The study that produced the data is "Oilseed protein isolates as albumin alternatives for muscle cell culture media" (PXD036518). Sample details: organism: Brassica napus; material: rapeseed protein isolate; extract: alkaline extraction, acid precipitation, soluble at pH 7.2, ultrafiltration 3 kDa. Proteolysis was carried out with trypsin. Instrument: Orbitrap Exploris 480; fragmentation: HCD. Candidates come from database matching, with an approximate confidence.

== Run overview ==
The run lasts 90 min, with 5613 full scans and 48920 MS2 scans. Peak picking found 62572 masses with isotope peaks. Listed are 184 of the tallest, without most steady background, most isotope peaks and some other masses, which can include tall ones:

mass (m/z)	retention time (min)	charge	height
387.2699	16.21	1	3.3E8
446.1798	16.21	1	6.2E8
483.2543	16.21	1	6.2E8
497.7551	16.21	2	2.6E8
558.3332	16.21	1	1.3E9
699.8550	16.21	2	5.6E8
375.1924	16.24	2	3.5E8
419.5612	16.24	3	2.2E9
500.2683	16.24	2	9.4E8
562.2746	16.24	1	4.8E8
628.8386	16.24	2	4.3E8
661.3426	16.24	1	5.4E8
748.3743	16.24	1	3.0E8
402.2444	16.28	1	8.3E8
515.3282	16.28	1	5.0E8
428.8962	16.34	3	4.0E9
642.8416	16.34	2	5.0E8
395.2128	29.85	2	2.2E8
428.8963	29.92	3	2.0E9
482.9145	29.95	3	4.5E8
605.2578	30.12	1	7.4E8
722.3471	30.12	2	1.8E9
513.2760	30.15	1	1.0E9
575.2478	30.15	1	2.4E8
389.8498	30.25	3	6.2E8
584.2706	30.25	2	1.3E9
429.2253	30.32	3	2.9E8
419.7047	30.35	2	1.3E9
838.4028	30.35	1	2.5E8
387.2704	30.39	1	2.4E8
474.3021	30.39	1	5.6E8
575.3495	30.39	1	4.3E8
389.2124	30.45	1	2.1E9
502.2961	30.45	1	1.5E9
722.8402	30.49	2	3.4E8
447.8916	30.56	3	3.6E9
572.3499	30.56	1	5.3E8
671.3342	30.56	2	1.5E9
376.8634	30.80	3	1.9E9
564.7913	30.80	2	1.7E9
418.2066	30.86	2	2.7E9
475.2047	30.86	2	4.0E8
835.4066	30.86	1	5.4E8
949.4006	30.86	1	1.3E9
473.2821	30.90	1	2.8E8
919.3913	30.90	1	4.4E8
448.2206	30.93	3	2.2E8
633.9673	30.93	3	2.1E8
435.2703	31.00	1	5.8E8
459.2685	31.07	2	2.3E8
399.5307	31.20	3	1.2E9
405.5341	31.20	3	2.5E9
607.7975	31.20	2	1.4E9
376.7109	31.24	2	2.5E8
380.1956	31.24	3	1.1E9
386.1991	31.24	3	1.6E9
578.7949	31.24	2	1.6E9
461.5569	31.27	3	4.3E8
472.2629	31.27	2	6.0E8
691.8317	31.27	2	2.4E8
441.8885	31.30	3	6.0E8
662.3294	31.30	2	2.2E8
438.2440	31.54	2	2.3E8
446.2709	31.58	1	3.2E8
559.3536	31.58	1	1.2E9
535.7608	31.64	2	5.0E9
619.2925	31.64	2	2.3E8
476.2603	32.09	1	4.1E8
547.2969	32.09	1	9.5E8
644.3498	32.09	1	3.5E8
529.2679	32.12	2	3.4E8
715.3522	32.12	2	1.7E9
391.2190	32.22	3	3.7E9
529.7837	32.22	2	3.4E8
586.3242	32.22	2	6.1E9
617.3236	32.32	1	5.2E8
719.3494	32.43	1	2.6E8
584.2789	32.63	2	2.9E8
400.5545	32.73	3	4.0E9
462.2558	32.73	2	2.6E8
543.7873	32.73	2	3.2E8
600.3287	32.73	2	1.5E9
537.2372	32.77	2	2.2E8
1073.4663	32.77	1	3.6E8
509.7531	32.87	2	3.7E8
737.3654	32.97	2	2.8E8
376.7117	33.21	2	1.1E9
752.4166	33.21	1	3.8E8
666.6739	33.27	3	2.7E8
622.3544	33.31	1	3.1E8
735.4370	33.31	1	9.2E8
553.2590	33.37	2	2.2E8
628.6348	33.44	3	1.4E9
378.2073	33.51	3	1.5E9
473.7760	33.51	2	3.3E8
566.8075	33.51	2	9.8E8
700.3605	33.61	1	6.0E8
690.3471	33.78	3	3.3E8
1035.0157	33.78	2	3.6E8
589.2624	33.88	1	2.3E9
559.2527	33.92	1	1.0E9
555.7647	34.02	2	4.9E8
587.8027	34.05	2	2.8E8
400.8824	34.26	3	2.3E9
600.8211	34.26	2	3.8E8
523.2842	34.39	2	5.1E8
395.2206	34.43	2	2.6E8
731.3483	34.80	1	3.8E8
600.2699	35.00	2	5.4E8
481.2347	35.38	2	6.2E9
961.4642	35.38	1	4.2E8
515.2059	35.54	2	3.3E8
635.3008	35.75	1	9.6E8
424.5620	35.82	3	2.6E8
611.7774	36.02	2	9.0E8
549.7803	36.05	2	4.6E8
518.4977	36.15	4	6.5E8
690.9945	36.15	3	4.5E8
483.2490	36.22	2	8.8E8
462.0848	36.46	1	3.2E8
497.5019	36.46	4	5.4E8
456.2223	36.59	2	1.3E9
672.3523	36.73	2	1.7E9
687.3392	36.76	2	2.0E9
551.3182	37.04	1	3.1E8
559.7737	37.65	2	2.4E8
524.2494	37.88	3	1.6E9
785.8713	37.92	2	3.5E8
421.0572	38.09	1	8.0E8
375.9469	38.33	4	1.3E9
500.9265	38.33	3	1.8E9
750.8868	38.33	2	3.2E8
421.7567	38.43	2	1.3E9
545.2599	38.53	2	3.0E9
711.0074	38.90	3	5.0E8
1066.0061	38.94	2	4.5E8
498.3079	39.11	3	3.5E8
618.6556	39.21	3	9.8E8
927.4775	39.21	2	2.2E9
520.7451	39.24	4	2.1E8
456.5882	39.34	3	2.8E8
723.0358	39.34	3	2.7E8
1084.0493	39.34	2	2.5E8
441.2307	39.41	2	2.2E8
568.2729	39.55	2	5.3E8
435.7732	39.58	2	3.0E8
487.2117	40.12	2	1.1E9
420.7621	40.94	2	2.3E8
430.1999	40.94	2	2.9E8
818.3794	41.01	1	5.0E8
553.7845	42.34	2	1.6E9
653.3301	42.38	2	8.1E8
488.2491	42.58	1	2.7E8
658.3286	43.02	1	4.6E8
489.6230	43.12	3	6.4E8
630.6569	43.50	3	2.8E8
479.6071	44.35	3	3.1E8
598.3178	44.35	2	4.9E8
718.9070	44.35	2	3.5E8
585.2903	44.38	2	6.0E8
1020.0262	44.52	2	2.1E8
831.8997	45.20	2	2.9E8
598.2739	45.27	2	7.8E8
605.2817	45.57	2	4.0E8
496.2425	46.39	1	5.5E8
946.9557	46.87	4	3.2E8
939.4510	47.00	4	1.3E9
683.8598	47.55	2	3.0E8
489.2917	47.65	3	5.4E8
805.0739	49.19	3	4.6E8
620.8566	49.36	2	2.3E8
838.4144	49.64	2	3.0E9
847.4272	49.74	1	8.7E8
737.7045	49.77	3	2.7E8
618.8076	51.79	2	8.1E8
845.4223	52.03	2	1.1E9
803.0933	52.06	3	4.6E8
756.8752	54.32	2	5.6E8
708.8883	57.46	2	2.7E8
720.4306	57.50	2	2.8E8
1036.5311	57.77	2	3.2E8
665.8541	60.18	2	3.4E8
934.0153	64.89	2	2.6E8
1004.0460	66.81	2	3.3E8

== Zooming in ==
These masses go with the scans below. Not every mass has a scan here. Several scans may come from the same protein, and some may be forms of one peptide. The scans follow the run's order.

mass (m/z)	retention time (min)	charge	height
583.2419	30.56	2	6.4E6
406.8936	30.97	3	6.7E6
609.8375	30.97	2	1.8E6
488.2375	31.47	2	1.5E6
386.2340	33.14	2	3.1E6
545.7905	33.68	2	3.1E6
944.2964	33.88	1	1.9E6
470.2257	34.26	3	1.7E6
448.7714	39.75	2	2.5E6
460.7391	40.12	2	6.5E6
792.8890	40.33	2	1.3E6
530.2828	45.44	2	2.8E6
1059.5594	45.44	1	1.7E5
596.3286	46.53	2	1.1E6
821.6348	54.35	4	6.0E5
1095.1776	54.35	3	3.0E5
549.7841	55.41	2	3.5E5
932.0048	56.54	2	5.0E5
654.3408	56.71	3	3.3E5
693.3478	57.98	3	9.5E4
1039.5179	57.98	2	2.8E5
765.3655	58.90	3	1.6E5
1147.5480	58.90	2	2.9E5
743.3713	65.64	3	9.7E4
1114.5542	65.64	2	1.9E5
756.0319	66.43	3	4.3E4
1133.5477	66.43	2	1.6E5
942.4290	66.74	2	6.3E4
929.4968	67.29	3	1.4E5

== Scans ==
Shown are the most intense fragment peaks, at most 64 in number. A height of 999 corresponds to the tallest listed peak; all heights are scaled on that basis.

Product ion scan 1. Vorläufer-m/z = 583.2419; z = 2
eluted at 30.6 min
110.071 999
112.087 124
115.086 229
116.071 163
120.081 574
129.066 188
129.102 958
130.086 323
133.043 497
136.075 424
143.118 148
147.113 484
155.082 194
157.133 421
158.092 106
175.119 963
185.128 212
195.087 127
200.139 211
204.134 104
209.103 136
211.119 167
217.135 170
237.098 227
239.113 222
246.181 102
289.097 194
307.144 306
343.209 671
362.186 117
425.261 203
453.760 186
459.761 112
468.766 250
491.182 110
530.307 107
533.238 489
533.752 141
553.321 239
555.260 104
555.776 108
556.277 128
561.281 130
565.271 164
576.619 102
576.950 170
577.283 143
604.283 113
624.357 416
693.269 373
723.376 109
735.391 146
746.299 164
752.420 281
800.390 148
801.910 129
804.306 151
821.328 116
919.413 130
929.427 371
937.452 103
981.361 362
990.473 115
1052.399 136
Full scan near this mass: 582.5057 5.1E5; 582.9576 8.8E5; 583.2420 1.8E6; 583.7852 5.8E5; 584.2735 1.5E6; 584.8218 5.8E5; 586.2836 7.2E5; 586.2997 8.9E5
Assignments:
y1 +K	147.113
y2 +C[+57.0215]	307.144
y4 +PE	533.238
y5 +C[+57.0215]	693.269
y6 +Q	821.328
y7 +C[+57.0215]	981.361
y7^2+	491.182
y8 +A	1052.399
b2 +LA	185.128
y1-18	129.102
y1-17	130.086
y6-17	804.306
a2	157.133
imm(C(cam))	133.043
Top hit: LAC[+57.0215]QC[+57.0215]PEC[+57.0215]K (prob. 99%)
From: EGF-like calcium-binding domain-containing protein (HID58_058689, A0ABQ7ZRG1)

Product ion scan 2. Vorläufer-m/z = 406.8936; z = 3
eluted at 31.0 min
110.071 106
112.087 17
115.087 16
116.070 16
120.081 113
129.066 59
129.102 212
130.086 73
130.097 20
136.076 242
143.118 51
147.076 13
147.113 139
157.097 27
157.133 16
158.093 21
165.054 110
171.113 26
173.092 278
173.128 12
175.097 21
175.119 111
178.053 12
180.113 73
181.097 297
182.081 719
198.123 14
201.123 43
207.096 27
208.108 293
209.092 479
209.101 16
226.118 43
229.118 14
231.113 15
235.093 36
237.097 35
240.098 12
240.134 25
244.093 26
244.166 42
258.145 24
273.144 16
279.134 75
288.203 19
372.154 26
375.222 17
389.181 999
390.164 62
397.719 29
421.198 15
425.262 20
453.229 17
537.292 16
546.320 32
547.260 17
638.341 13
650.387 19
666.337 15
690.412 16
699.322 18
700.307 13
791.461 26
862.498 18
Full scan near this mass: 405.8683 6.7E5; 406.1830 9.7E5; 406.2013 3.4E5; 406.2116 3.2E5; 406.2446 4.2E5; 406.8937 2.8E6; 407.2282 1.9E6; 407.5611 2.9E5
Assignments:
y1 +K	147.113
y6	690.412
y7 +T	791.461
y8 +A	862.498
b2 +AG	129.066
b3 +D	244.093
y1-18	129.102
y1-17	130.086
y10-17^2+	537.292
Top hit: AGDLATSQSLKK (prob. 90%)
From: Nudix hydrolase domain-containing protein (HID58_071796, A0ABQ7Z2T0)

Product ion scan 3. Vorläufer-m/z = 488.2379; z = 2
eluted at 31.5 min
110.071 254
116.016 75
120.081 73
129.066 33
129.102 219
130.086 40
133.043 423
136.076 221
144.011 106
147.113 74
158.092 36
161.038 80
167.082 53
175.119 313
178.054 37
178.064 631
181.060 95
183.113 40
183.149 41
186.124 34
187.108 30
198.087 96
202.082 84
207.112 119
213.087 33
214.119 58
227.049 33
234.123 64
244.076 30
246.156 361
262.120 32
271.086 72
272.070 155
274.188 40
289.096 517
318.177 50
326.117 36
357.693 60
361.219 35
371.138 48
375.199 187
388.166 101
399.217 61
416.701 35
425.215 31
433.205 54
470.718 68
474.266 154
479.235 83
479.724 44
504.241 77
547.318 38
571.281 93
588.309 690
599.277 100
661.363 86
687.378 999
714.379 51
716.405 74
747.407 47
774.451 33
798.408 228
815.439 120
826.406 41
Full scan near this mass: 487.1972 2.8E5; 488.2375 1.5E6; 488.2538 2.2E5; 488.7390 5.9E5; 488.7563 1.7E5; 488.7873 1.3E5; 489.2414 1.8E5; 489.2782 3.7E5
Assignments:
y1 +R	175.119
y2 +A	246.156
y3 +E	375.199
y4 +V	474.266
y5 +N	588.309
y6 +V	687.378
y7 +Q	815.439
b2 +C[+57.0215]Q	289.096
b3 +V	388.166
y1-17	158.092
y5-17	571.281
y7-17	798.408
y7-18^2+	399.217
b2-18	271.086
b2-17	272.070
b3-17	371.138
a1	133.043
p-18^2+	479.235
p-17^2+	479.724
int. VN-28	186.124
int. VN	214.119
Top hit: C[+57.0215]QVNVEAR (prob. 99%)
From: Nudix hydrolase domain-containing protein (HID58_071796, A0ABQ7Z2T0)

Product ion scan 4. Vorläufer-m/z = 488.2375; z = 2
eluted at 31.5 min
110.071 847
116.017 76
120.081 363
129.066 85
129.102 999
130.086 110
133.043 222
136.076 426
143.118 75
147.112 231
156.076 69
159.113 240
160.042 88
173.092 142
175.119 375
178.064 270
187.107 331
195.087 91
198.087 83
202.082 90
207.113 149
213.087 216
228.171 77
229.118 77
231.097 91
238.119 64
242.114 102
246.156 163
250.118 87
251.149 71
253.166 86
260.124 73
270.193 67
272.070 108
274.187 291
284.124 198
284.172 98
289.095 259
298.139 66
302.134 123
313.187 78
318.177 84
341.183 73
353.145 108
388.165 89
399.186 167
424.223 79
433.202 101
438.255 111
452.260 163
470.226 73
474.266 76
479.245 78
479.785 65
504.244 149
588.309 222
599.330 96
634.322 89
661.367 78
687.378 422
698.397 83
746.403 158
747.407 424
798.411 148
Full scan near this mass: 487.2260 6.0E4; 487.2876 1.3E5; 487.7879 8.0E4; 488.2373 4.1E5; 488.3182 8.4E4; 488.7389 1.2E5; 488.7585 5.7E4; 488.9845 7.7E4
The same precursor as scan 3 and at about the same time. Shared peaks include that scan's b2, b3, y1, y2, y4, y5 and y6.
Assignments:
y1 +R	175.119
y2 +A	246.156
y4 +VE	474.266
y5 +N	588.309
y6 +V	687.378
b2 +C[+57.0215]Q	289.095
b3 +V	388.165
y7-17	798.411
b2-17	272.070
a1	133.043
Top hit: C[+57.0215]QVNVEAR (prob. 98%)
From: Nudix hydrolase domain-containing protein (HID58_071796, A0ABQ7Z2T0)

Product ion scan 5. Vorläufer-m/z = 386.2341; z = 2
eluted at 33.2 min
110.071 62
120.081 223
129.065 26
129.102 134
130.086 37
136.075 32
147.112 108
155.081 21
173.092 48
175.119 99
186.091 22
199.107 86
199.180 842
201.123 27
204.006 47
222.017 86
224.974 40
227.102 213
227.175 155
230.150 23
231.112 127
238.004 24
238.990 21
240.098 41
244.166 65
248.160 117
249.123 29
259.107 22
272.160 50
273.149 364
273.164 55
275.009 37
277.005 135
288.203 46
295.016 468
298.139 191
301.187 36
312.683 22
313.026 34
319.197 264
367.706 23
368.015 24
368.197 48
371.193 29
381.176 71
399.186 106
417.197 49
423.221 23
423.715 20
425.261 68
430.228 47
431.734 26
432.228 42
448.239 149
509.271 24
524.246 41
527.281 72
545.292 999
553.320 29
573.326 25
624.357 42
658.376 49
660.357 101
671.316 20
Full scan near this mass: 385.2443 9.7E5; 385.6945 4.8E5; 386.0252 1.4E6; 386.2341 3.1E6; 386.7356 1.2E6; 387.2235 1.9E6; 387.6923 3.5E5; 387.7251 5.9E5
Assignments:
y1 +K	147.112
y2 +T	248.160
y3 +A	319.197
y4 +E	448.239
y5 +P	545.292
y5^2+	273.149
y6 +L	658.376
b2 +LL	227.175
y1-18	129.102
y1-17	130.086
y2-18	230.150
y3-18	301.187
y4-18	430.228
y5-18	527.281
a2	199.180
int. AT-18	155.081
int. AT	173.092
int. PE-28	199.107
int. PE	227.102
int. PEA	298.139
int. PEAT	399.186
Top hit: LLPEATK (prob. 95%)
From: Nudix hydrolase domain-containing protein (HID58_071796, A0ABQ7Z2T0)

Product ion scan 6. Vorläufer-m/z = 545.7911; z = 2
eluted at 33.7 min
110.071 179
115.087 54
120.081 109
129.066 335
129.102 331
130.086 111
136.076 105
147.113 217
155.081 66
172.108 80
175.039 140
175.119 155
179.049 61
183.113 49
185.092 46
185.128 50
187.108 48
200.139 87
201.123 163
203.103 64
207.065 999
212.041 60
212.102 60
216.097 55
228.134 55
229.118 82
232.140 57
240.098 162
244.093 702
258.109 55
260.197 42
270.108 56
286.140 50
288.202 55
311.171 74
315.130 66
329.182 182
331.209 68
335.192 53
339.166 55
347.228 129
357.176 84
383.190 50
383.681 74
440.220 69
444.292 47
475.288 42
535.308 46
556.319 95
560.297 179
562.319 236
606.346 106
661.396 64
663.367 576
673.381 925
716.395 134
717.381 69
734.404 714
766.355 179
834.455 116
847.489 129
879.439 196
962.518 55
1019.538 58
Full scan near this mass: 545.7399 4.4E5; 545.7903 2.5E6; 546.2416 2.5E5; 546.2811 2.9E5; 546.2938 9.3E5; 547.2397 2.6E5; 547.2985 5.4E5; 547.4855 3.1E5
Against scan 2, this peptide measures about 128.09 Da lighter. Recurring here: scan 2's b2, b3 and y1. Shifted by that mass: that scan's y6 to 562.319 (y5 here), y7 to 663.367 (y6 here), y8 to 734.404 (y7 here).
Assignments:
y1 +K	147.113
y2 +L	260.197
y3 +S	347.228
y4 +Q	475.288
y5 +S	562.319
y6 +T	663.367
y7 +A	734.404
y8 +L	847.489
y9 +D	962.518
y10 +G	1019.538
b2 +AG	129.066
b3 +D	244.093
b4 +L	357.176
y1-18	129.102
y1-17	130.086
y7-18	716.395
y7-17	717.381
b4-18	339.166
a3	216.097
a4	329.182
int. GDL	286.140
Top hit: AGDLATSQSLK (prob. 99%)
From: Nudix hydrolase domain-containing protein (HID58_071796, A0ABQ7Z2T0)

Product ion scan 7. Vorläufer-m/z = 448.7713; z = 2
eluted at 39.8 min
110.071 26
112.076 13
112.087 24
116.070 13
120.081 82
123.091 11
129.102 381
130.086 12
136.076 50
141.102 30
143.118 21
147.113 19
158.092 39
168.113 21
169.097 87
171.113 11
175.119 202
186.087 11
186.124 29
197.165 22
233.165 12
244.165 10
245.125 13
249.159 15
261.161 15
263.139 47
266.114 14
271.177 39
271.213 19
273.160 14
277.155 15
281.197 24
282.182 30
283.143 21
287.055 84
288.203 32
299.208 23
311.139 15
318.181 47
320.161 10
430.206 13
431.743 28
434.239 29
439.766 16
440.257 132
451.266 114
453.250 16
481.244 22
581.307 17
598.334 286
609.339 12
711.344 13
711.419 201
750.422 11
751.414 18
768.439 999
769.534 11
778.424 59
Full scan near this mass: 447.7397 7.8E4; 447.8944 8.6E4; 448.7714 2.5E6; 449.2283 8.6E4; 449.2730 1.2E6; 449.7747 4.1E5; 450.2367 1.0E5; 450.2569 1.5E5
Assignments:
y1 +R	175.119
y2 +L	288.203
y3 +Y	451.266
y4 +F	598.334
y5 +L	711.419
y6 +G	768.439
b2 +KG	186.124
b3 +L	299.208
b5 +FY	609.339
y1-17	158.092
y2-17	271.177
y3-17	434.239
y4-17	581.307
y6-17	751.414
b2-18	168.113
b2-17	169.097
b3-18	281.197
b3-17	282.182
a3	271.213
p-18^2+	439.766
p-17^2+	440.257
int. GL-28	143.118
int. GL	171.113
int. LF-28	233.165
int. YL-28	249.159
int. LF	261.161
int. YL	277.155
int. FY-28	283.143
int. FY	311.139
int. GLF	318.181
int. GLFY	481.244
imm(R-17)	112.087
imm(F)	120.081
imm(Y)	136.076
Top hit: KGLFYLR (prob. 99%)
From: EGF-like calcium-binding domain-containing protein (HID58_058689, A0ABQ7ZRG1)

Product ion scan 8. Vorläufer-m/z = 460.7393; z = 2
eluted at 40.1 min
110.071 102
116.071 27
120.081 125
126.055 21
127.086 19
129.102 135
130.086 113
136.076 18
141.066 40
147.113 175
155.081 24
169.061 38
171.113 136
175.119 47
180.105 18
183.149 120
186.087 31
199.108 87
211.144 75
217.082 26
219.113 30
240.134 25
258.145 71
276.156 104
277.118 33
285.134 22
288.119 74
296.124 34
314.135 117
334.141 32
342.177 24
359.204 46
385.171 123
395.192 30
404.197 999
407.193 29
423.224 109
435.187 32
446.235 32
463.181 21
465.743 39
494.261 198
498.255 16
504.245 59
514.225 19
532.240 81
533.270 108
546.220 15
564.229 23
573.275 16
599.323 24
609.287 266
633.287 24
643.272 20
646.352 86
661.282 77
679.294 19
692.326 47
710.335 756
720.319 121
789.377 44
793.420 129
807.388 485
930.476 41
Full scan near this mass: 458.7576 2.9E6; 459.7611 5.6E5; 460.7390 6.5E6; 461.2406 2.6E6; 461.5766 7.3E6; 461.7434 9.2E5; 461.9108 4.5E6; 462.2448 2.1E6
Assignments:
y1 +K	147.113
y2 +E	276.156
y3 +F	423.224
y4 +A	494.261
y5 +D	609.287
y6 +T	710.335
y7 +P	807.388
y7^2+	404.197
b2 +LP	211.144
b5 +TDA	498.255
y1-18	129.102
y1-17	130.086
y2-18	258.145
y6-18	692.326
y7-18	789.377
y7-18^2+	395.192
a2	183.149
int. PT-28	171.113
int. PT	199.108
int. TD	217.082
int. AF	219.113
int. FE	277.118
int. TDA	288.119
int. PTD-18	296.124
int. PTD	314.135
int. DAF	334.141
int. PTDA	385.171
int. TDAF	435.187
int. DAFE	463.181
int. PTDAF	532.240
int. PTDAFE	661.282
imm(F)	120.081
Top hit: LPTDAFEK (prob. 99%)
From: Nudix hydrolase domain-containing protein (HID58_071796, A0ABQ7Z2T0)
Likely co-fragmented peptide: ANGPLHFISSPSR [z=3] - y1 175.119, b2 186.087, y3 359.204, y4 446.235, y5 533.270, y6 646.352, y7 793.420, y8 930.476

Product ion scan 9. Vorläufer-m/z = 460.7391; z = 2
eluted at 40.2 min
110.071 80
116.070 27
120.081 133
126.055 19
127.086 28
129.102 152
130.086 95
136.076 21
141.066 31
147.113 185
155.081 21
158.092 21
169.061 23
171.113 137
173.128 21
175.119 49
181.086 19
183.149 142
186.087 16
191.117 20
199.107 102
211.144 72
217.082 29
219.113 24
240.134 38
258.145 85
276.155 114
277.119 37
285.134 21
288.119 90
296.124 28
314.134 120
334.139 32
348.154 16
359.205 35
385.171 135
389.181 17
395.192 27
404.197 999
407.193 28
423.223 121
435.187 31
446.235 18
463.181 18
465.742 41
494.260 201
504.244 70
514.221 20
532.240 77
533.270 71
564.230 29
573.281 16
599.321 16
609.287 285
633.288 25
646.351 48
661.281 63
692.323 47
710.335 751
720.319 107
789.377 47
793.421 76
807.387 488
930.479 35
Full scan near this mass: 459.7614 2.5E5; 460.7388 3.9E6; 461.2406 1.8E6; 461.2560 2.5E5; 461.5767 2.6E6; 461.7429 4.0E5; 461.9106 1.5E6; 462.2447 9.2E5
The same precursor as scan 8 and at about the same time. Recurring here: scan 8's y1, y2, y3, y4, y5, y6, y7 and y7^2+.
Assignments:
y1 +K	147.113
y2 +E	276.155
y3 +F	423.223
y4 +A	494.260
y5 +D	609.287
y6 +T	710.335
y7 +P	807.387
y7^2+	404.197
b2 +LP	211.144
y1-18	129.102
y1-17	130.086
y2-18	258.145
y6-18	692.323
y7-18	789.377
y7-18^2+	395.192
a2	183.149
int. PT-28	171.113
int. AF-28	191.117
int. PT	199.107
int. TD	217.082
int. AF	219.113
int. FE	277.119
int. TDA	288.119
int. PTD-18	296.124
int. PTD	314.134
int. DAF	334.139
int. AFE	348.154
int. PTDA	385.171
int. TDAF	435.187
int. DAFE	463.181
int. PTDAF	532.240
int. PTDAFE	661.281
imm(F)	120.081
Top hit: LPTDAFEK (prob. 99%)
From: Nudix hydrolase domain-containing protein (HID58_071796, A0ABQ7Z2T0)
Likely co-fragmented peptide: ANGPLHFISSPSR [z=3] - y1 175.119, b2 186.087, y3 359.205, y4 446.235, y5 533.270, y6 646.351, y7 793.421, y8 930.479

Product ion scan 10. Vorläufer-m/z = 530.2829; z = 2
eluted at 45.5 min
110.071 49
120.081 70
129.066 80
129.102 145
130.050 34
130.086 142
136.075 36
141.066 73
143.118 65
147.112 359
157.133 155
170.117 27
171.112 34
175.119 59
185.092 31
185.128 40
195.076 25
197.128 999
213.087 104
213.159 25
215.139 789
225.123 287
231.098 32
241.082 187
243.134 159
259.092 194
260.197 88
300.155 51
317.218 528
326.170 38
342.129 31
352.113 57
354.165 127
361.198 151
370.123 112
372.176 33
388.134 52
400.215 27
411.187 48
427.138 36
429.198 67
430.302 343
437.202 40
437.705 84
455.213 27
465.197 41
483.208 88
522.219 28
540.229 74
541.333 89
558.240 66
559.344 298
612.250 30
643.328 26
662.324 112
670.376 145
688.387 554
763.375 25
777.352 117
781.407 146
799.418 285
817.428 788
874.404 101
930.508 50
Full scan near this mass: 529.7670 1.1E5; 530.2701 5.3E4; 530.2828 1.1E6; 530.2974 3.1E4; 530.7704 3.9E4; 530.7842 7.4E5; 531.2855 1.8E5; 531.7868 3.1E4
Assignments:
y1 +K	147.112
y2 +I	260.197
y3 +G	317.218
y4 +L	430.302
y5 +E	559.344
y6 +E	688.387
y7 +E	817.428
y8 +L	930.508
b2 +EL	243.134
b3 +E	372.176
y1-18	129.102
y1-17	130.086
y5-18	541.333
y6-18	670.376
y7-18	799.418
y7-18^2+	400.215
b2-18	225.123
b3-18	354.165
b4-18	483.208
b5-18	612.250
a2	215.139
int. LG-28	143.118
int. LG	171.112
int. EE-28	231.098
int. EE-18	241.082
int. EE	259.092
int. ELG	300.155
int. EEE-18	370.123
int. EEE	388.134
int. EELG	429.198
Top hit: ELEEELGIK (prob. 99%)
From: Nudix hydrolase domain-containing protein (HID58_071796, A0ABQ7Z2T0)

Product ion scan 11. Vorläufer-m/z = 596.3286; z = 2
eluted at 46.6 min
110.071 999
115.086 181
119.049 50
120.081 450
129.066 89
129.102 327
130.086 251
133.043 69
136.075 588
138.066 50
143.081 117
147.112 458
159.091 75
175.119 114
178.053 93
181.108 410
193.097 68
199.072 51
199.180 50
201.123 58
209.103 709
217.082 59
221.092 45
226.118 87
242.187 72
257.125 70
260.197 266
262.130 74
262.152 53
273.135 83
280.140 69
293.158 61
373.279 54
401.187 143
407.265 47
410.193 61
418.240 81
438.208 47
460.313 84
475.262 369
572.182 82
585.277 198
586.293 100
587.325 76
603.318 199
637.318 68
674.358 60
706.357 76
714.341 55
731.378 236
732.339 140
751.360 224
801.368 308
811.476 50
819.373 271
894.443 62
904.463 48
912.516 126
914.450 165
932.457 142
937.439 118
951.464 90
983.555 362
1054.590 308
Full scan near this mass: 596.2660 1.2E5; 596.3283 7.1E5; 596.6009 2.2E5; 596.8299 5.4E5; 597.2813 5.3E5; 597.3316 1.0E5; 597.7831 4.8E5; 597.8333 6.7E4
Assignments:
y1 +K	147.112
y2 +I	260.197
y3 +I	373.279
y4 +S	460.313
y7 +GFF	811.476
y8 +T	912.516
y9 +A	983.555
y10 +A	1054.590
b2 +HA	209.103
b3 +A	280.140
b5 +TG	438.208
b6 +F	585.277
b7 +F	732.339
b8 +S	819.373
b8^2+	410.193
b9 +I	932.457
y1-18	129.102
y1-17	130.086
y2-18	242.187
b3-18	262.130
b7-18	714.341
b8-18	801.368
b8-18^2+	401.187
b9-18	914.450
a2	181.108
a9	904.463
p-18^2+	587.325
int. SI	201.123
imm(H)	110.071
imm(F)	120.081
Top hit: HAATGFFSIIK (prob. 99%)
From: Nudix hydrolase domain-containing protein (HID58_071796, A0ABQ7Z2T0)
Likely co-fragmented peptide: AANWNDDFIK [z=2] - b2 143.081, b3 257.125, y3 407.265, y5 637.318, y6 751.360, y7 937.439

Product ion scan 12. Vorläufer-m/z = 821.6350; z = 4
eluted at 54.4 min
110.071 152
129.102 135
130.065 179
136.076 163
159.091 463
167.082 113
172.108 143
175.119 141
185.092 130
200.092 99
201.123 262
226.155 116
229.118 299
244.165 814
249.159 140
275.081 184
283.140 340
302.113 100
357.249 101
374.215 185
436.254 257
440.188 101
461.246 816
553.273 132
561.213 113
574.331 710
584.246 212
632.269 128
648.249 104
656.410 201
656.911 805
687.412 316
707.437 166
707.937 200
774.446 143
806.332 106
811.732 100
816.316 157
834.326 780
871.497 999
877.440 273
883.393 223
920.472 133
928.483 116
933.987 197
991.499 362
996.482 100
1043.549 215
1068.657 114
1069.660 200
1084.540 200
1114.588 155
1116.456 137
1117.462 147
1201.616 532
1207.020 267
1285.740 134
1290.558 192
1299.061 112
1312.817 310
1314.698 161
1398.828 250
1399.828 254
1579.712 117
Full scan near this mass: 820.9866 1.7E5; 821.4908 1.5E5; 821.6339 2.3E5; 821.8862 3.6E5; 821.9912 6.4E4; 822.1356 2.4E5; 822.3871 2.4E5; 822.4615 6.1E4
Assignments:
y1 +R	175.119
y3 +AQ	374.215
y4 +S	461.246
y5 +L	574.331
y6 +L	687.412
y7 +S	774.446
y8 +P	871.497
y8^2+	436.254
y10 +GD	1043.549
y11 +A	1114.588
y12 +S	1201.616
y13 +I	1314.698
y18^2+	877.440
y19^2+ +I	933.987
y20^2+ +D	991.499
y21^2+ +W	1084.540
b5	561.213
b6 +S	648.249
b7 +W	834.326
b10 +PGQ	1116.456
b23^2+	1207.020
b25^2+ +PS	1299.061
b7-18	816.316
b25-17^2+	1290.558
a7	806.332
int. PS-18	167.082
int. PS	185.092
int. IS	201.123
int. DI	229.118
int. PGQ	283.140
int. WD	302.113
int. PGQWD	584.246
imm(H)	110.071
imm(W)	159.091
b10 iso1	1117.462
Top hit: SDDKDSWPGQWDISSAGHISAGDPSLLSAQR (prob. 50%) / SDDKDSWPGQWDISSAGHISAGDPSLISAQR (prob. 50%)
From: Nudix hydrolase domain-containing protein (HID58_071796, A0ABQ7Z2T0)

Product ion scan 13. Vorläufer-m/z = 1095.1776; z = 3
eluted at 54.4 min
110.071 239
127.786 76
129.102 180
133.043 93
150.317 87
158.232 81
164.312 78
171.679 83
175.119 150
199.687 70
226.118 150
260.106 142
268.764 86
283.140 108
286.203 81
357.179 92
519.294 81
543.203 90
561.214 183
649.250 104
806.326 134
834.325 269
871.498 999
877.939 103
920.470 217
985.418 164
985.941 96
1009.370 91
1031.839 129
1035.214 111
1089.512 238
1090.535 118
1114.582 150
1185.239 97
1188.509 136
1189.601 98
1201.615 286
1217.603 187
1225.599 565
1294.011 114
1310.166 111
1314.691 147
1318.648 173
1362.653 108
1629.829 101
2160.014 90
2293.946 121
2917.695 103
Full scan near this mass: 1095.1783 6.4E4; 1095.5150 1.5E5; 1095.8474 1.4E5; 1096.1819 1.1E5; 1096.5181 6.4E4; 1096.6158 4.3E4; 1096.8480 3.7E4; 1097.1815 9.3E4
Assignments:
y1 +R	175.119
y8	871.498
y11 +AGD	1114.582
y12 +S	1201.615
y13 +I	1314.691
y24^2+	1225.599
y25^2+ +W	1318.648
b5	561.214
b7 +SW	834.325
b18^2+	985.418
b5-18	543.203
a7	806.326
p-17^3+	1089.512
int. PGQ	283.140
imm(H)	110.071
Top hit: SDDKDSWPGQWDISSAGHISAGDPSLLSAQR (prob. 45%) / SDDKDSWPGQWDISSAGHISAGDPSLISAQR (prob. 45%)
From: Nudix hydrolase domain-containing protein (HID58_071796, A0ABQ7Z2T0)

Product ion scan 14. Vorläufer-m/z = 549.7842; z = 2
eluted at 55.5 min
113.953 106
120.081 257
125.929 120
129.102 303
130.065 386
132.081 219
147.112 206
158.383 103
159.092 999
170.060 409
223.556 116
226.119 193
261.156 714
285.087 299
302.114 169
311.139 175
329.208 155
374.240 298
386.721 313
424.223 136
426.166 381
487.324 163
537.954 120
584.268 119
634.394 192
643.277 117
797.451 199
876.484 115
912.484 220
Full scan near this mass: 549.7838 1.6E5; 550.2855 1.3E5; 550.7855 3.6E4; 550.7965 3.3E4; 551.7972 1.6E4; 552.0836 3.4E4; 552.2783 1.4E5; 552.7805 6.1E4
Assignments:
y1 +K	147.112
y2 +N	261.156
y3 +I	374.240
y4 +L	487.324
y5 +F	634.394
y6 +Y	797.451
y7 +D	912.484
b2 +WD	302.114
y1-18	129.102
int. YF	311.139
int. YFL	424.223
int. DYF	426.166
imm(F)	120.081
imm(W)	159.092
Top hit: WDYFLINK (prob. 99%)
From: Nudix hydrolase domain-containing protein (HID58_071796, A0ABQ7Z2T0)

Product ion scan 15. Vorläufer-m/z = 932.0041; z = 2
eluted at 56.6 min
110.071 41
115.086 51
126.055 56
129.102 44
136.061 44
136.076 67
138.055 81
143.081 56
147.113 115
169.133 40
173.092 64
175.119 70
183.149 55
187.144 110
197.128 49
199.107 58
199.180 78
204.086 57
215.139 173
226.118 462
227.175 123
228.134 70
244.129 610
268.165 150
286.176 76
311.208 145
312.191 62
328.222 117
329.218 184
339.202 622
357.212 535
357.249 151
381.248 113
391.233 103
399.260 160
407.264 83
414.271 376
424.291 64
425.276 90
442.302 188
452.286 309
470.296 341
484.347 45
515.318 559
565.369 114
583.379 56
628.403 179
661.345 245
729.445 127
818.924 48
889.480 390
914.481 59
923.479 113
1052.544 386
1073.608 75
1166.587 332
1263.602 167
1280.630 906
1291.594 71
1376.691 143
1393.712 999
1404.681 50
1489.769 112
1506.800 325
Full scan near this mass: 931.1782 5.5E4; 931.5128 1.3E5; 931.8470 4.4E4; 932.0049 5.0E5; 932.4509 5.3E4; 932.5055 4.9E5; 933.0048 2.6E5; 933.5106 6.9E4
Assignments:
y1 +K	147.113
y3 +PL	357.249
y4 +G	414.271
y5 +T	515.318
y6 +I	628.403
y7 +T	729.445
y8 +C[+57.0215]	889.480
y9 +Y	1052.544
y10 +N	1166.587
y11 +N	1280.630
y12 +L	1393.712
y13 +L	1506.800
b2 +AA	143.081
b3 +T	244.129
b4 +L	357.212
b5 +L	470.296
b6 +L	583.379
y1-18	129.102
y11-17	1263.602
y12-17	1376.691
y13-17	1489.769
b3-18	226.118
b4-18	339.202
b5-18	452.286
b6-18	565.369
a2	115.086
a4	329.218
a5	442.302
int. AT	173.092
int. TL-28	187.144
int. TL-18	197.128
int. LL-28	199.180
int. TL	215.139
int. LL	227.175
int. LN	228.134
int. GPL	268.165
int. ATL	286.176
int. TLL	328.222
int. ATLL	399.260
imm(Y)	136.076
Top hit: AATLLLNNYC[+57.0215]TITGPLK (prob. 99%)
From: Nudix hydrolase domain-containing protein (HID58_071796, A0ABQ7Z2T0)

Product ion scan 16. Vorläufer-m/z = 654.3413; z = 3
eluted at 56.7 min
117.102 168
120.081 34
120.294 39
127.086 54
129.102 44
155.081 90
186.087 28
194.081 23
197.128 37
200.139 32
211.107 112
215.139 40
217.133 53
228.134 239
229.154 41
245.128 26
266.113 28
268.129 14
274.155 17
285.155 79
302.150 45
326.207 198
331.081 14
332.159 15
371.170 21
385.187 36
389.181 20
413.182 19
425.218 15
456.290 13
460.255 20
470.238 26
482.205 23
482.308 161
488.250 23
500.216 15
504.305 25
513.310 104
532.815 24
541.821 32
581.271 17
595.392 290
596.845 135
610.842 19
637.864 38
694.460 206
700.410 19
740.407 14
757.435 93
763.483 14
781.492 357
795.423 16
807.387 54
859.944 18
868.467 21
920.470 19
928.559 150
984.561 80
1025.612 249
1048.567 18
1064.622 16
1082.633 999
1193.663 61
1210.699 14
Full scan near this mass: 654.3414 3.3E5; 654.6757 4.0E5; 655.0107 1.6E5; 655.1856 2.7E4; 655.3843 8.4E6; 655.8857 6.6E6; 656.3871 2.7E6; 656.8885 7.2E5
Assignments:
y7	807.387
y8 +L	920.470
y9 +K	1048.567
y14^2+	795.423
y15^2+ +E	859.944
y1-18	129.102
a2	215.139
imm(F)	120.081
Top hit: ELEEELGIKLPTDAFEK (prob. 90%)
From: Nudix hydrolase domain-containing protein (HID58_071796, A0ABQ7Z2T0)

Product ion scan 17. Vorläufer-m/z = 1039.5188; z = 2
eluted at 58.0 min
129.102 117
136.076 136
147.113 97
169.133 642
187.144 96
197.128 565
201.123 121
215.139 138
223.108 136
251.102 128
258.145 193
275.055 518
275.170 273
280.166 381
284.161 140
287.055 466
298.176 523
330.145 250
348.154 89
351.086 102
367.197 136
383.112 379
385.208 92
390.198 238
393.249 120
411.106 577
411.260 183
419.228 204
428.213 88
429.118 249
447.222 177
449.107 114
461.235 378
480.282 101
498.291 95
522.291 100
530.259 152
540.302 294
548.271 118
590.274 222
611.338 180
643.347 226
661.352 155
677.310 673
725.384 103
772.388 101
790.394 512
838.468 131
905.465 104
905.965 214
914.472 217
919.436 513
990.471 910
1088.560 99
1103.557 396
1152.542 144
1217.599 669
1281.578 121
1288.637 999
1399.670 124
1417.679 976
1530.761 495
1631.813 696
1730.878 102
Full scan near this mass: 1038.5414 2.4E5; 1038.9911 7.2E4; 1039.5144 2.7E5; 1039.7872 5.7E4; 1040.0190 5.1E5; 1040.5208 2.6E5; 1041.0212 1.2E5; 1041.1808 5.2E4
Assignments:
y1 +K	147.113
y2 +Q	275.170
y3 +D	390.198
y4 +A	461.235
y5 +E	590.274
y6 +S	677.310
y8 +EL	919.436
y9 +A	990.471
y10 +L	1103.557
y11 +N	1217.599
y13 +EA	1417.679
y14 +L	1530.761
y15 +T	1631.813
y16 +V	1730.878
y17^2+ +P	914.472
b2 +YS	251.102
b3 +P	348.154
b4 +V	447.222
b5 +T	548.271
b6 +L	661.352
b7 +E	790.394
b10 +ANL	1088.560
b12 +AE	1288.637
y1-18	129.102
y2-17	258.145
y13-18	1399.670
y17-18^2+	905.465
y17-17^2+	905.965
b3-18	330.145
b5-18	530.259
b6-18	643.347
b7-18	772.388
a2	223.108
a4	419.228
int. PV-28	169.133
int. TL-28	187.144
int. PV	197.128
int. VT	201.123
int. TL	215.139
int. PVT-18	280.166
int. SPV	284.161
int. PVT	298.176
int. SPVT	385.208
int. PVTL	411.260
int. LEAN	428.213
int. PVTLE	540.302
int. PVTLEA	611.338
imm(Y)	136.076
Top hit: YSPVTLEANLAELSEADQK (prob. 99%)
From: Nudix hydrolase domain-containing protein (HID58_071796, A0ABQ7Z2T0)

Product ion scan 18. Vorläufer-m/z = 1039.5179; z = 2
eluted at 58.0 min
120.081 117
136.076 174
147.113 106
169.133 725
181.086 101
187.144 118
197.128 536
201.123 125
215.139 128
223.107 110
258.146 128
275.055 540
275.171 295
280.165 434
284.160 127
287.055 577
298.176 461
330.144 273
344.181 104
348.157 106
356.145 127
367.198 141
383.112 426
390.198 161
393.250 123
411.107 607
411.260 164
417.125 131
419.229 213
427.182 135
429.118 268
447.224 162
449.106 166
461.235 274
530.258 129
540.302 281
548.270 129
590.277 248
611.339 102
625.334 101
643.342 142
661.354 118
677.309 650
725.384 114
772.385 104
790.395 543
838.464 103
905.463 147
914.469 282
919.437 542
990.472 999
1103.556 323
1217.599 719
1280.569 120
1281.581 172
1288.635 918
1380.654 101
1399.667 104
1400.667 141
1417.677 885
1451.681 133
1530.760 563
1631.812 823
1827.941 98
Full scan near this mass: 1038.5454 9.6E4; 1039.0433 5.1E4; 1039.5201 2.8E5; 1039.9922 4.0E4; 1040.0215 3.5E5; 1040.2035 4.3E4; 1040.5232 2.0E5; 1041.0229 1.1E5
The same precursor as scan 17 and at about the same time. The peaks in common include scan 17's y8, y9, y10, y11, y13, y14, y15 and y17^2+.
Assignments:
y1 +K	147.113
y2 +Q	275.171
y3 +D	390.198
y4 +A	461.235
y5 +E	590.277
y6 +S	677.309
y8 +EL	919.437
y9 +A	990.472
y10 +L	1103.556
y11 +N	1217.599
y13 +EA	1417.677
y14 +L	1530.760
y15 +T	1631.812
y17 +PV	1827.941
y17^2+	914.469
b3 +YSP	348.157
b4 +V	447.224
b5 +T	548.270
b6 +L	661.354
b7 +E	790.395
b12	1288.635
y2-17	258.146
y13-18	1399.667
y17-18^2+	905.463
b3-18	330.144
b5-18	530.258
b6-18	643.342
b7-18	772.385
a2	223.107
a4	419.229
int. PV-28	169.133
int. TL-28	187.144
int. PV	197.128
int. VT	201.123
int. TL	215.139
int. PVT-18	280.165
int. SPV	284.160
int. PVT	298.176
int. TLE	344.181
int. PVTL	411.260
int. PVTLE	540.302
int. PVTLEA	611.339
imm(Y)	136.076
y13-18 iso1	1400.667
Top hit: YSPVTLEANLAELSEADQK (prob. 99%)
From: Nudix hydrolase domain-containing protein (HID58_071796, A0ABQ7Z2T0)

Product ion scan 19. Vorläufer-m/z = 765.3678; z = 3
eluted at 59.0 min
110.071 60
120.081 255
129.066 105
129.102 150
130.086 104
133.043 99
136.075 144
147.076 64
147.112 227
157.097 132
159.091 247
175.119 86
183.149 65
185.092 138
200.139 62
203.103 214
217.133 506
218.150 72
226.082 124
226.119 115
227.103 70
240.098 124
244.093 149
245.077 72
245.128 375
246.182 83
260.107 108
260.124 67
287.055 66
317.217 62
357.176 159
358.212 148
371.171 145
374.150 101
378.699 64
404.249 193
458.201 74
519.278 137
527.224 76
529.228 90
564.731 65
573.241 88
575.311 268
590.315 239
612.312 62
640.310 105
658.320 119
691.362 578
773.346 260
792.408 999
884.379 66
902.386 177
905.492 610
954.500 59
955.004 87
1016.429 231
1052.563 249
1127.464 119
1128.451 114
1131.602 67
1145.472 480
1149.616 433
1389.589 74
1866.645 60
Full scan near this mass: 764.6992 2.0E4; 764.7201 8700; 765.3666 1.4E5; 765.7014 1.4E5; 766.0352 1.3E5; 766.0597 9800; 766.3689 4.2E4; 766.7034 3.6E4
Assignments:
y1 +K	147.112
y2 +V	246.182
y3 +A	317.217
y4 +S	404.249
y5 +D	519.278
y6 +A	590.315
y7 +T	691.362
y8 +T	792.408
y9 +L	905.492
y10 +F	1052.563
y11 +P	1149.616
y11^2+	575.311
b2 +SP	185.092
b3 +W	371.171
b4 +S	458.201
b6 +SL	658.320
b7 +D	773.346
b8 +E	902.386
b9 +N	1016.429
b10 +E	1145.472
b12 +PF	1389.589
y1-18	129.102
y1-17	130.086
y11-18	1131.602
b5-18	527.224
b6-18	640.310
b8-18	884.379
b10-18	1127.464
b10-17	1128.451
a2	157.097
int. TT	203.103
int. PF-28	217.133
int. EN-18	226.082
int. EP	227.103
int. EN	244.093
int. DE	245.077
int. PF	245.128
int. PFL	358.212
imm(F)	120.081
imm(W)	159.091
Top hit: SPWSSLDENEPFLTTADSAVK (prob. 99%)
From: Nudix hydrolase domain-containing protein (HID58_071796, A0ABQ7Z2T0)

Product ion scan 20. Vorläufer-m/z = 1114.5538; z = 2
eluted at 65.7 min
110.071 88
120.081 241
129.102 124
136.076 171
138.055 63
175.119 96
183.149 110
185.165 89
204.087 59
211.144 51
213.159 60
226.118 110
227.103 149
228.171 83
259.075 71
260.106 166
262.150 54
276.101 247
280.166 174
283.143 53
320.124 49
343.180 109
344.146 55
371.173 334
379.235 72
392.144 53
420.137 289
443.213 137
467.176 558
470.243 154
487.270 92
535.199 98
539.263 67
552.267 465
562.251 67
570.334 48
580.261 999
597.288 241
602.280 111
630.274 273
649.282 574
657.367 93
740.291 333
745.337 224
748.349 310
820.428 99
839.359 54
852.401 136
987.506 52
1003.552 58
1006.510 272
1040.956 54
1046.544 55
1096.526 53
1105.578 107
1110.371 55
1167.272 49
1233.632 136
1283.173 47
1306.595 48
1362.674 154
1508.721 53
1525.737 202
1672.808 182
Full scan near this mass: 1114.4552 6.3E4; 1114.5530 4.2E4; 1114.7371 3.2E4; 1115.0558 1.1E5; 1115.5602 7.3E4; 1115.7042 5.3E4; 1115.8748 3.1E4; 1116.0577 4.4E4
Assignments:
y1 +R	175.119
y5	570.334
y6 +S	657.367
y7 +Y	820.428
y8 +W	1006.510
y9 +V	1105.578
y10 +Q	1233.632
y11 +E	1362.674
y12 +Y	1525.737
y13 +F	1672.808
b2 +VI	213.159
b4 +DD	443.213
y12-17	1508.721
a2	185.165
int. IDD	344.146
imm(F)	120.081
imm(Y)	136.076
Top hit: VIDDIFYEQVWYSNPALR (prob. 99%)
From: Nudix hydrolase domain-containing protein (HID58_071796, A0ABQ7Z2T0)

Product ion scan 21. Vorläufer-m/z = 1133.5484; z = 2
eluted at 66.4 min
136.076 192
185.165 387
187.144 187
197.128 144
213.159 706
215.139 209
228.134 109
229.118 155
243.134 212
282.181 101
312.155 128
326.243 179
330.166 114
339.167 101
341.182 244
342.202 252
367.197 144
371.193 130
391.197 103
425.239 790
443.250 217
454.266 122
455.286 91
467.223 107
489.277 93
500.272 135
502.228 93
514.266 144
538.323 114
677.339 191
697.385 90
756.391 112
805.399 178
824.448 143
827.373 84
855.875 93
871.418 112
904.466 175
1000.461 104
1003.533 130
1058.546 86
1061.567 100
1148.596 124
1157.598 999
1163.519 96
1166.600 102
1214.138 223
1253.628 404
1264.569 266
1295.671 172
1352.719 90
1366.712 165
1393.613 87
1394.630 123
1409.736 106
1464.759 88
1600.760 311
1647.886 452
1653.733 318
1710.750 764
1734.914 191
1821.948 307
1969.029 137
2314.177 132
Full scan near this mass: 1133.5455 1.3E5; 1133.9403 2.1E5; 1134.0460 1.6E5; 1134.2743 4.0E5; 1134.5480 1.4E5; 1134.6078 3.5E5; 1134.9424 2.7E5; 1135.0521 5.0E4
Assignments:
y3 +GYK	367.197
y4 +F	514.266
y6 +EI	756.391
y7 +D	871.418
y8 +E	1000.461
y9 +Y	1163.519
y10 +T	1264.569
y11 +E	1393.613
y13 +PY	1653.733
y13^2+	827.373
y14 +G	1710.750
y14^2+	855.875
b2 +LD	229.118
b3 +I	342.202
b4 +T	443.250
b4-18	425.239
b5-18	538.323
int. DIT-18	312.155
int. DIT	330.166
imm(Y)	136.076
Top hit: LDITIGPYETYEDEIFGYK (prob. 99%)
From: Nudix hydrolase domain-containing protein (HID58_071796, A0ABQ7Z2T0)

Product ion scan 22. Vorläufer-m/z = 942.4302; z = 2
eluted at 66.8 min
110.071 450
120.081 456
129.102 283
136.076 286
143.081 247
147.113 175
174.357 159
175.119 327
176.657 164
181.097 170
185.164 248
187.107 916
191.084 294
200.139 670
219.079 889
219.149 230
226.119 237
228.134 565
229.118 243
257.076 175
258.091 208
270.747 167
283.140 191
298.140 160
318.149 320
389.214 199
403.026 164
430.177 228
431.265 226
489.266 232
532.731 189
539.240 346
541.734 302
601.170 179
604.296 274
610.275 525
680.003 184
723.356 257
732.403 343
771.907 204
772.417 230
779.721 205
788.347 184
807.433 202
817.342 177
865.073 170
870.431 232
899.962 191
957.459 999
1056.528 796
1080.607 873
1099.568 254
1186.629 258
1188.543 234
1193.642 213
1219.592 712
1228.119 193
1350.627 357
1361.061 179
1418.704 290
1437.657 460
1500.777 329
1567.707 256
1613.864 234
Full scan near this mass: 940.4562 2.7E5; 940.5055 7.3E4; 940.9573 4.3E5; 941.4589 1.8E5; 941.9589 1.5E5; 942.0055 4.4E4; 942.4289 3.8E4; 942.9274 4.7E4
Assignments:
y1 +R	175.119
y4 +GC[+57.0215]F	539.240
y5 +A	610.275
y6 +L	723.356
y7 +F	870.431
y8 +S	957.459
y9 +V	1056.528
y10 +Y	1219.592
y11 +M	1350.627
y12 +S	1437.657
b2 +SM	219.079
b3 +V	318.149
a2	191.084
imm(F)	120.081
imm(Y)	136.076
Top hit: SMVESMYVSFLAGC[+57.0215]FR (prob. 99%)
From: Nudix hydrolase domain-containing protein (HID58_071796, A0ABQ7Z2T0)

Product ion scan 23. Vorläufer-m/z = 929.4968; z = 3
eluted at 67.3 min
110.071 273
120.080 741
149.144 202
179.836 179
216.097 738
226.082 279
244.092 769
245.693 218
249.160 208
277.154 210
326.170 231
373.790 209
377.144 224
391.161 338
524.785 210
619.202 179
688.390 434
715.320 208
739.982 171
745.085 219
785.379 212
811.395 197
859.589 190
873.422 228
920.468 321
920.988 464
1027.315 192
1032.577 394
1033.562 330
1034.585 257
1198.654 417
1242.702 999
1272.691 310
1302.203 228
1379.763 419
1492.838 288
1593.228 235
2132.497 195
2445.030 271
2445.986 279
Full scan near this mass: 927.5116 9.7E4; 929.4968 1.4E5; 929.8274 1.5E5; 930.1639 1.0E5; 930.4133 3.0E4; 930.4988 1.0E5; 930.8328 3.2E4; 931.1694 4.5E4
Assignments:
y9	1032.577
y11 +PI	1242.702
y12 +H	1379.763
y13 +L	1492.838
y18^2+	1034.585
y21^2+ +NDV	1198.654
b2 +NE	244.092
b3 +F	391.161
b2-18	226.082
a2	216.097
int. YL-28	249.160
int. YL	277.154
int. PLD	326.170
int. FND	377.144
imm(H)	110.071
imm(F)	120.080
Top hit: NEFNDVYLVTVLHPIPLDAFTLQK (prob. 90%)
From: Nudix hydrolase domain-containing protein (HID58_071796, A0ABQ7Z2T0)

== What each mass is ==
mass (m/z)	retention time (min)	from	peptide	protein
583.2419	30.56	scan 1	LAC[+57.0215]QC[+57.0215]PEC[+57.0215]K	EGF-like calcium-binding domain-containing protein (A0ABQ7ZRG1)
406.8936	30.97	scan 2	AGDLATSQSLKK	Nudix hydrolase domain-containing protein (A0ABQ7Z2T0)
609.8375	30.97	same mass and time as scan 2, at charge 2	AGDLATSQSLKK	Nudix hydrolase domain-containing protein (A0ABQ7Z2T0)
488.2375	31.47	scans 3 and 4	C[+57.0215]QVNVEAR	Nudix hydrolase domain-containing protein (A0ABQ7Z2T0)
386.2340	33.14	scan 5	LLPEATK	Nudix hydrolase domain-containing protein (A0ABQ7Z2T0)
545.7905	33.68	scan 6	AGDLATSQSLK	Nudix hydrolase domain-containing protein (A0ABQ7Z2T0)
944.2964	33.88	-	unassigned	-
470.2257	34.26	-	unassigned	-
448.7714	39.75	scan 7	KGLFYLR	EGF-like calcium-binding domain-containing protein (A0ABQ7ZRG1)
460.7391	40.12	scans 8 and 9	LPTDAFEK	Nudix hydrolase domain-containing protein (A0ABQ7Z2T0)
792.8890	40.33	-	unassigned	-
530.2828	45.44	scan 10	ELEEELGIK	Nudix hydrolase domain-containing protein (A0ABQ7Z2T0)
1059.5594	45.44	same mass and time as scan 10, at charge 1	ELEEELGIK	Nudix hydrolase domain-containing protein (A0ABQ7Z2T0)
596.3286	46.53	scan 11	HAATGFFSIIK	Nudix hydrolase domain-containing protein (A0ABQ7Z2T0)
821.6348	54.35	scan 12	SDDKDSWPGQWDISSAGHISAGDPSLLSAQR (I or L uncertain)	Nudix hydrolase domain-containing protein (A0ABQ7Z2T0)
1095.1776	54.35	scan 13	SDDKDSWPGQWDISSAGHISAGDPSLLSAQR (I or L uncertain)	Nudix hydrolase domain-containing protein (A0ABQ7Z2T0)
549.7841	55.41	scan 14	WDYFLINK	Nudix hydrolase domain-containing protein (A0ABQ7Z2T0)
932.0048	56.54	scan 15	AATLLLNNYC[+57.0215]TITGPLK	Nudix hydrolase domain-containing protein (A0ABQ7Z2T0)
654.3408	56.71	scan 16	ELEEELGIKLPTDAFEK	Nudix hydrolase domain-containing protein (A0ABQ7Z2T0)
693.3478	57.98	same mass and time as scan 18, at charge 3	YSPVTLEANLAELSEADQK	Nudix hydrolase domain-containing protein (A0ABQ7Z2T0)
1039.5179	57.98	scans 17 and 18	YSPVTLEANLAELSEADQK	Nudix hydrolase domain-containing protein (A0ABQ7Z2T0)
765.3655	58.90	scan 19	SPWSSLDENEPFLTTADSAVK	Nudix hydrolase domain-containing protein (A0ABQ7Z2T0)
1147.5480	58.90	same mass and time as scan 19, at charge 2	SPWSSLDENEPFLTTADSAVK	Nudix hydrolase domain-containing protein (A0ABQ7Z2T0)
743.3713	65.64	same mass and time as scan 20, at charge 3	VIDDIFYEQVWYSNPALR	Nudix hydrolase domain-containing protein (A0ABQ7Z2T0)
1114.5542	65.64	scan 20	VIDDIFYEQVWYSNPALR	Nudix hydrolase domain-containing protein (A0ABQ7Z2T0)
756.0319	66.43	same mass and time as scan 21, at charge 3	LDITIGPYETYEDEIFGYK	Nudix hydrolase domain-containing protein (A0ABQ7Z2T0)
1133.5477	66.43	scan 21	LDITIGPYETYEDEIFGYK	Nudix hydrolase domain-containing protein (A0ABQ7Z2T0)
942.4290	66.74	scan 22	SMVESMYVSFLAGC[+57.0215]FR	Nudix hydrolase domain-containing protein (A0ABQ7Z2T0)
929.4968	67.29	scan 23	NEFNDVYLVTVLHPIPLDAFTLQK	Nudix hydrolase domain-containing protein (A0ABQ7Z2T0)

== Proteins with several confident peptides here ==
- Scans 1 and 7: 2 peptides of EGF-like calcium-binding domain-containing protein (HID58_058689, A0ABQ7ZRG1). These scans cover residues 528-536 and 550-556 of its 628 residues.
- Scans 2, 3, 4, 5, 6, 8, 9, 10, 11, 12, 13, 14, 15, 16, 17, 18, 19, 20, 21, 22 and 23: 17 peptides of Nudix hydrolase domain-containing protein (HID58_071796, A0ABQ7Z2T0). These scans cover residues 55-102, 120-143, 188-195, 206-224, 235-252, 269-304, 351-361, 413-424, 452-470, 654-669 and 733-749 of its 776 residues.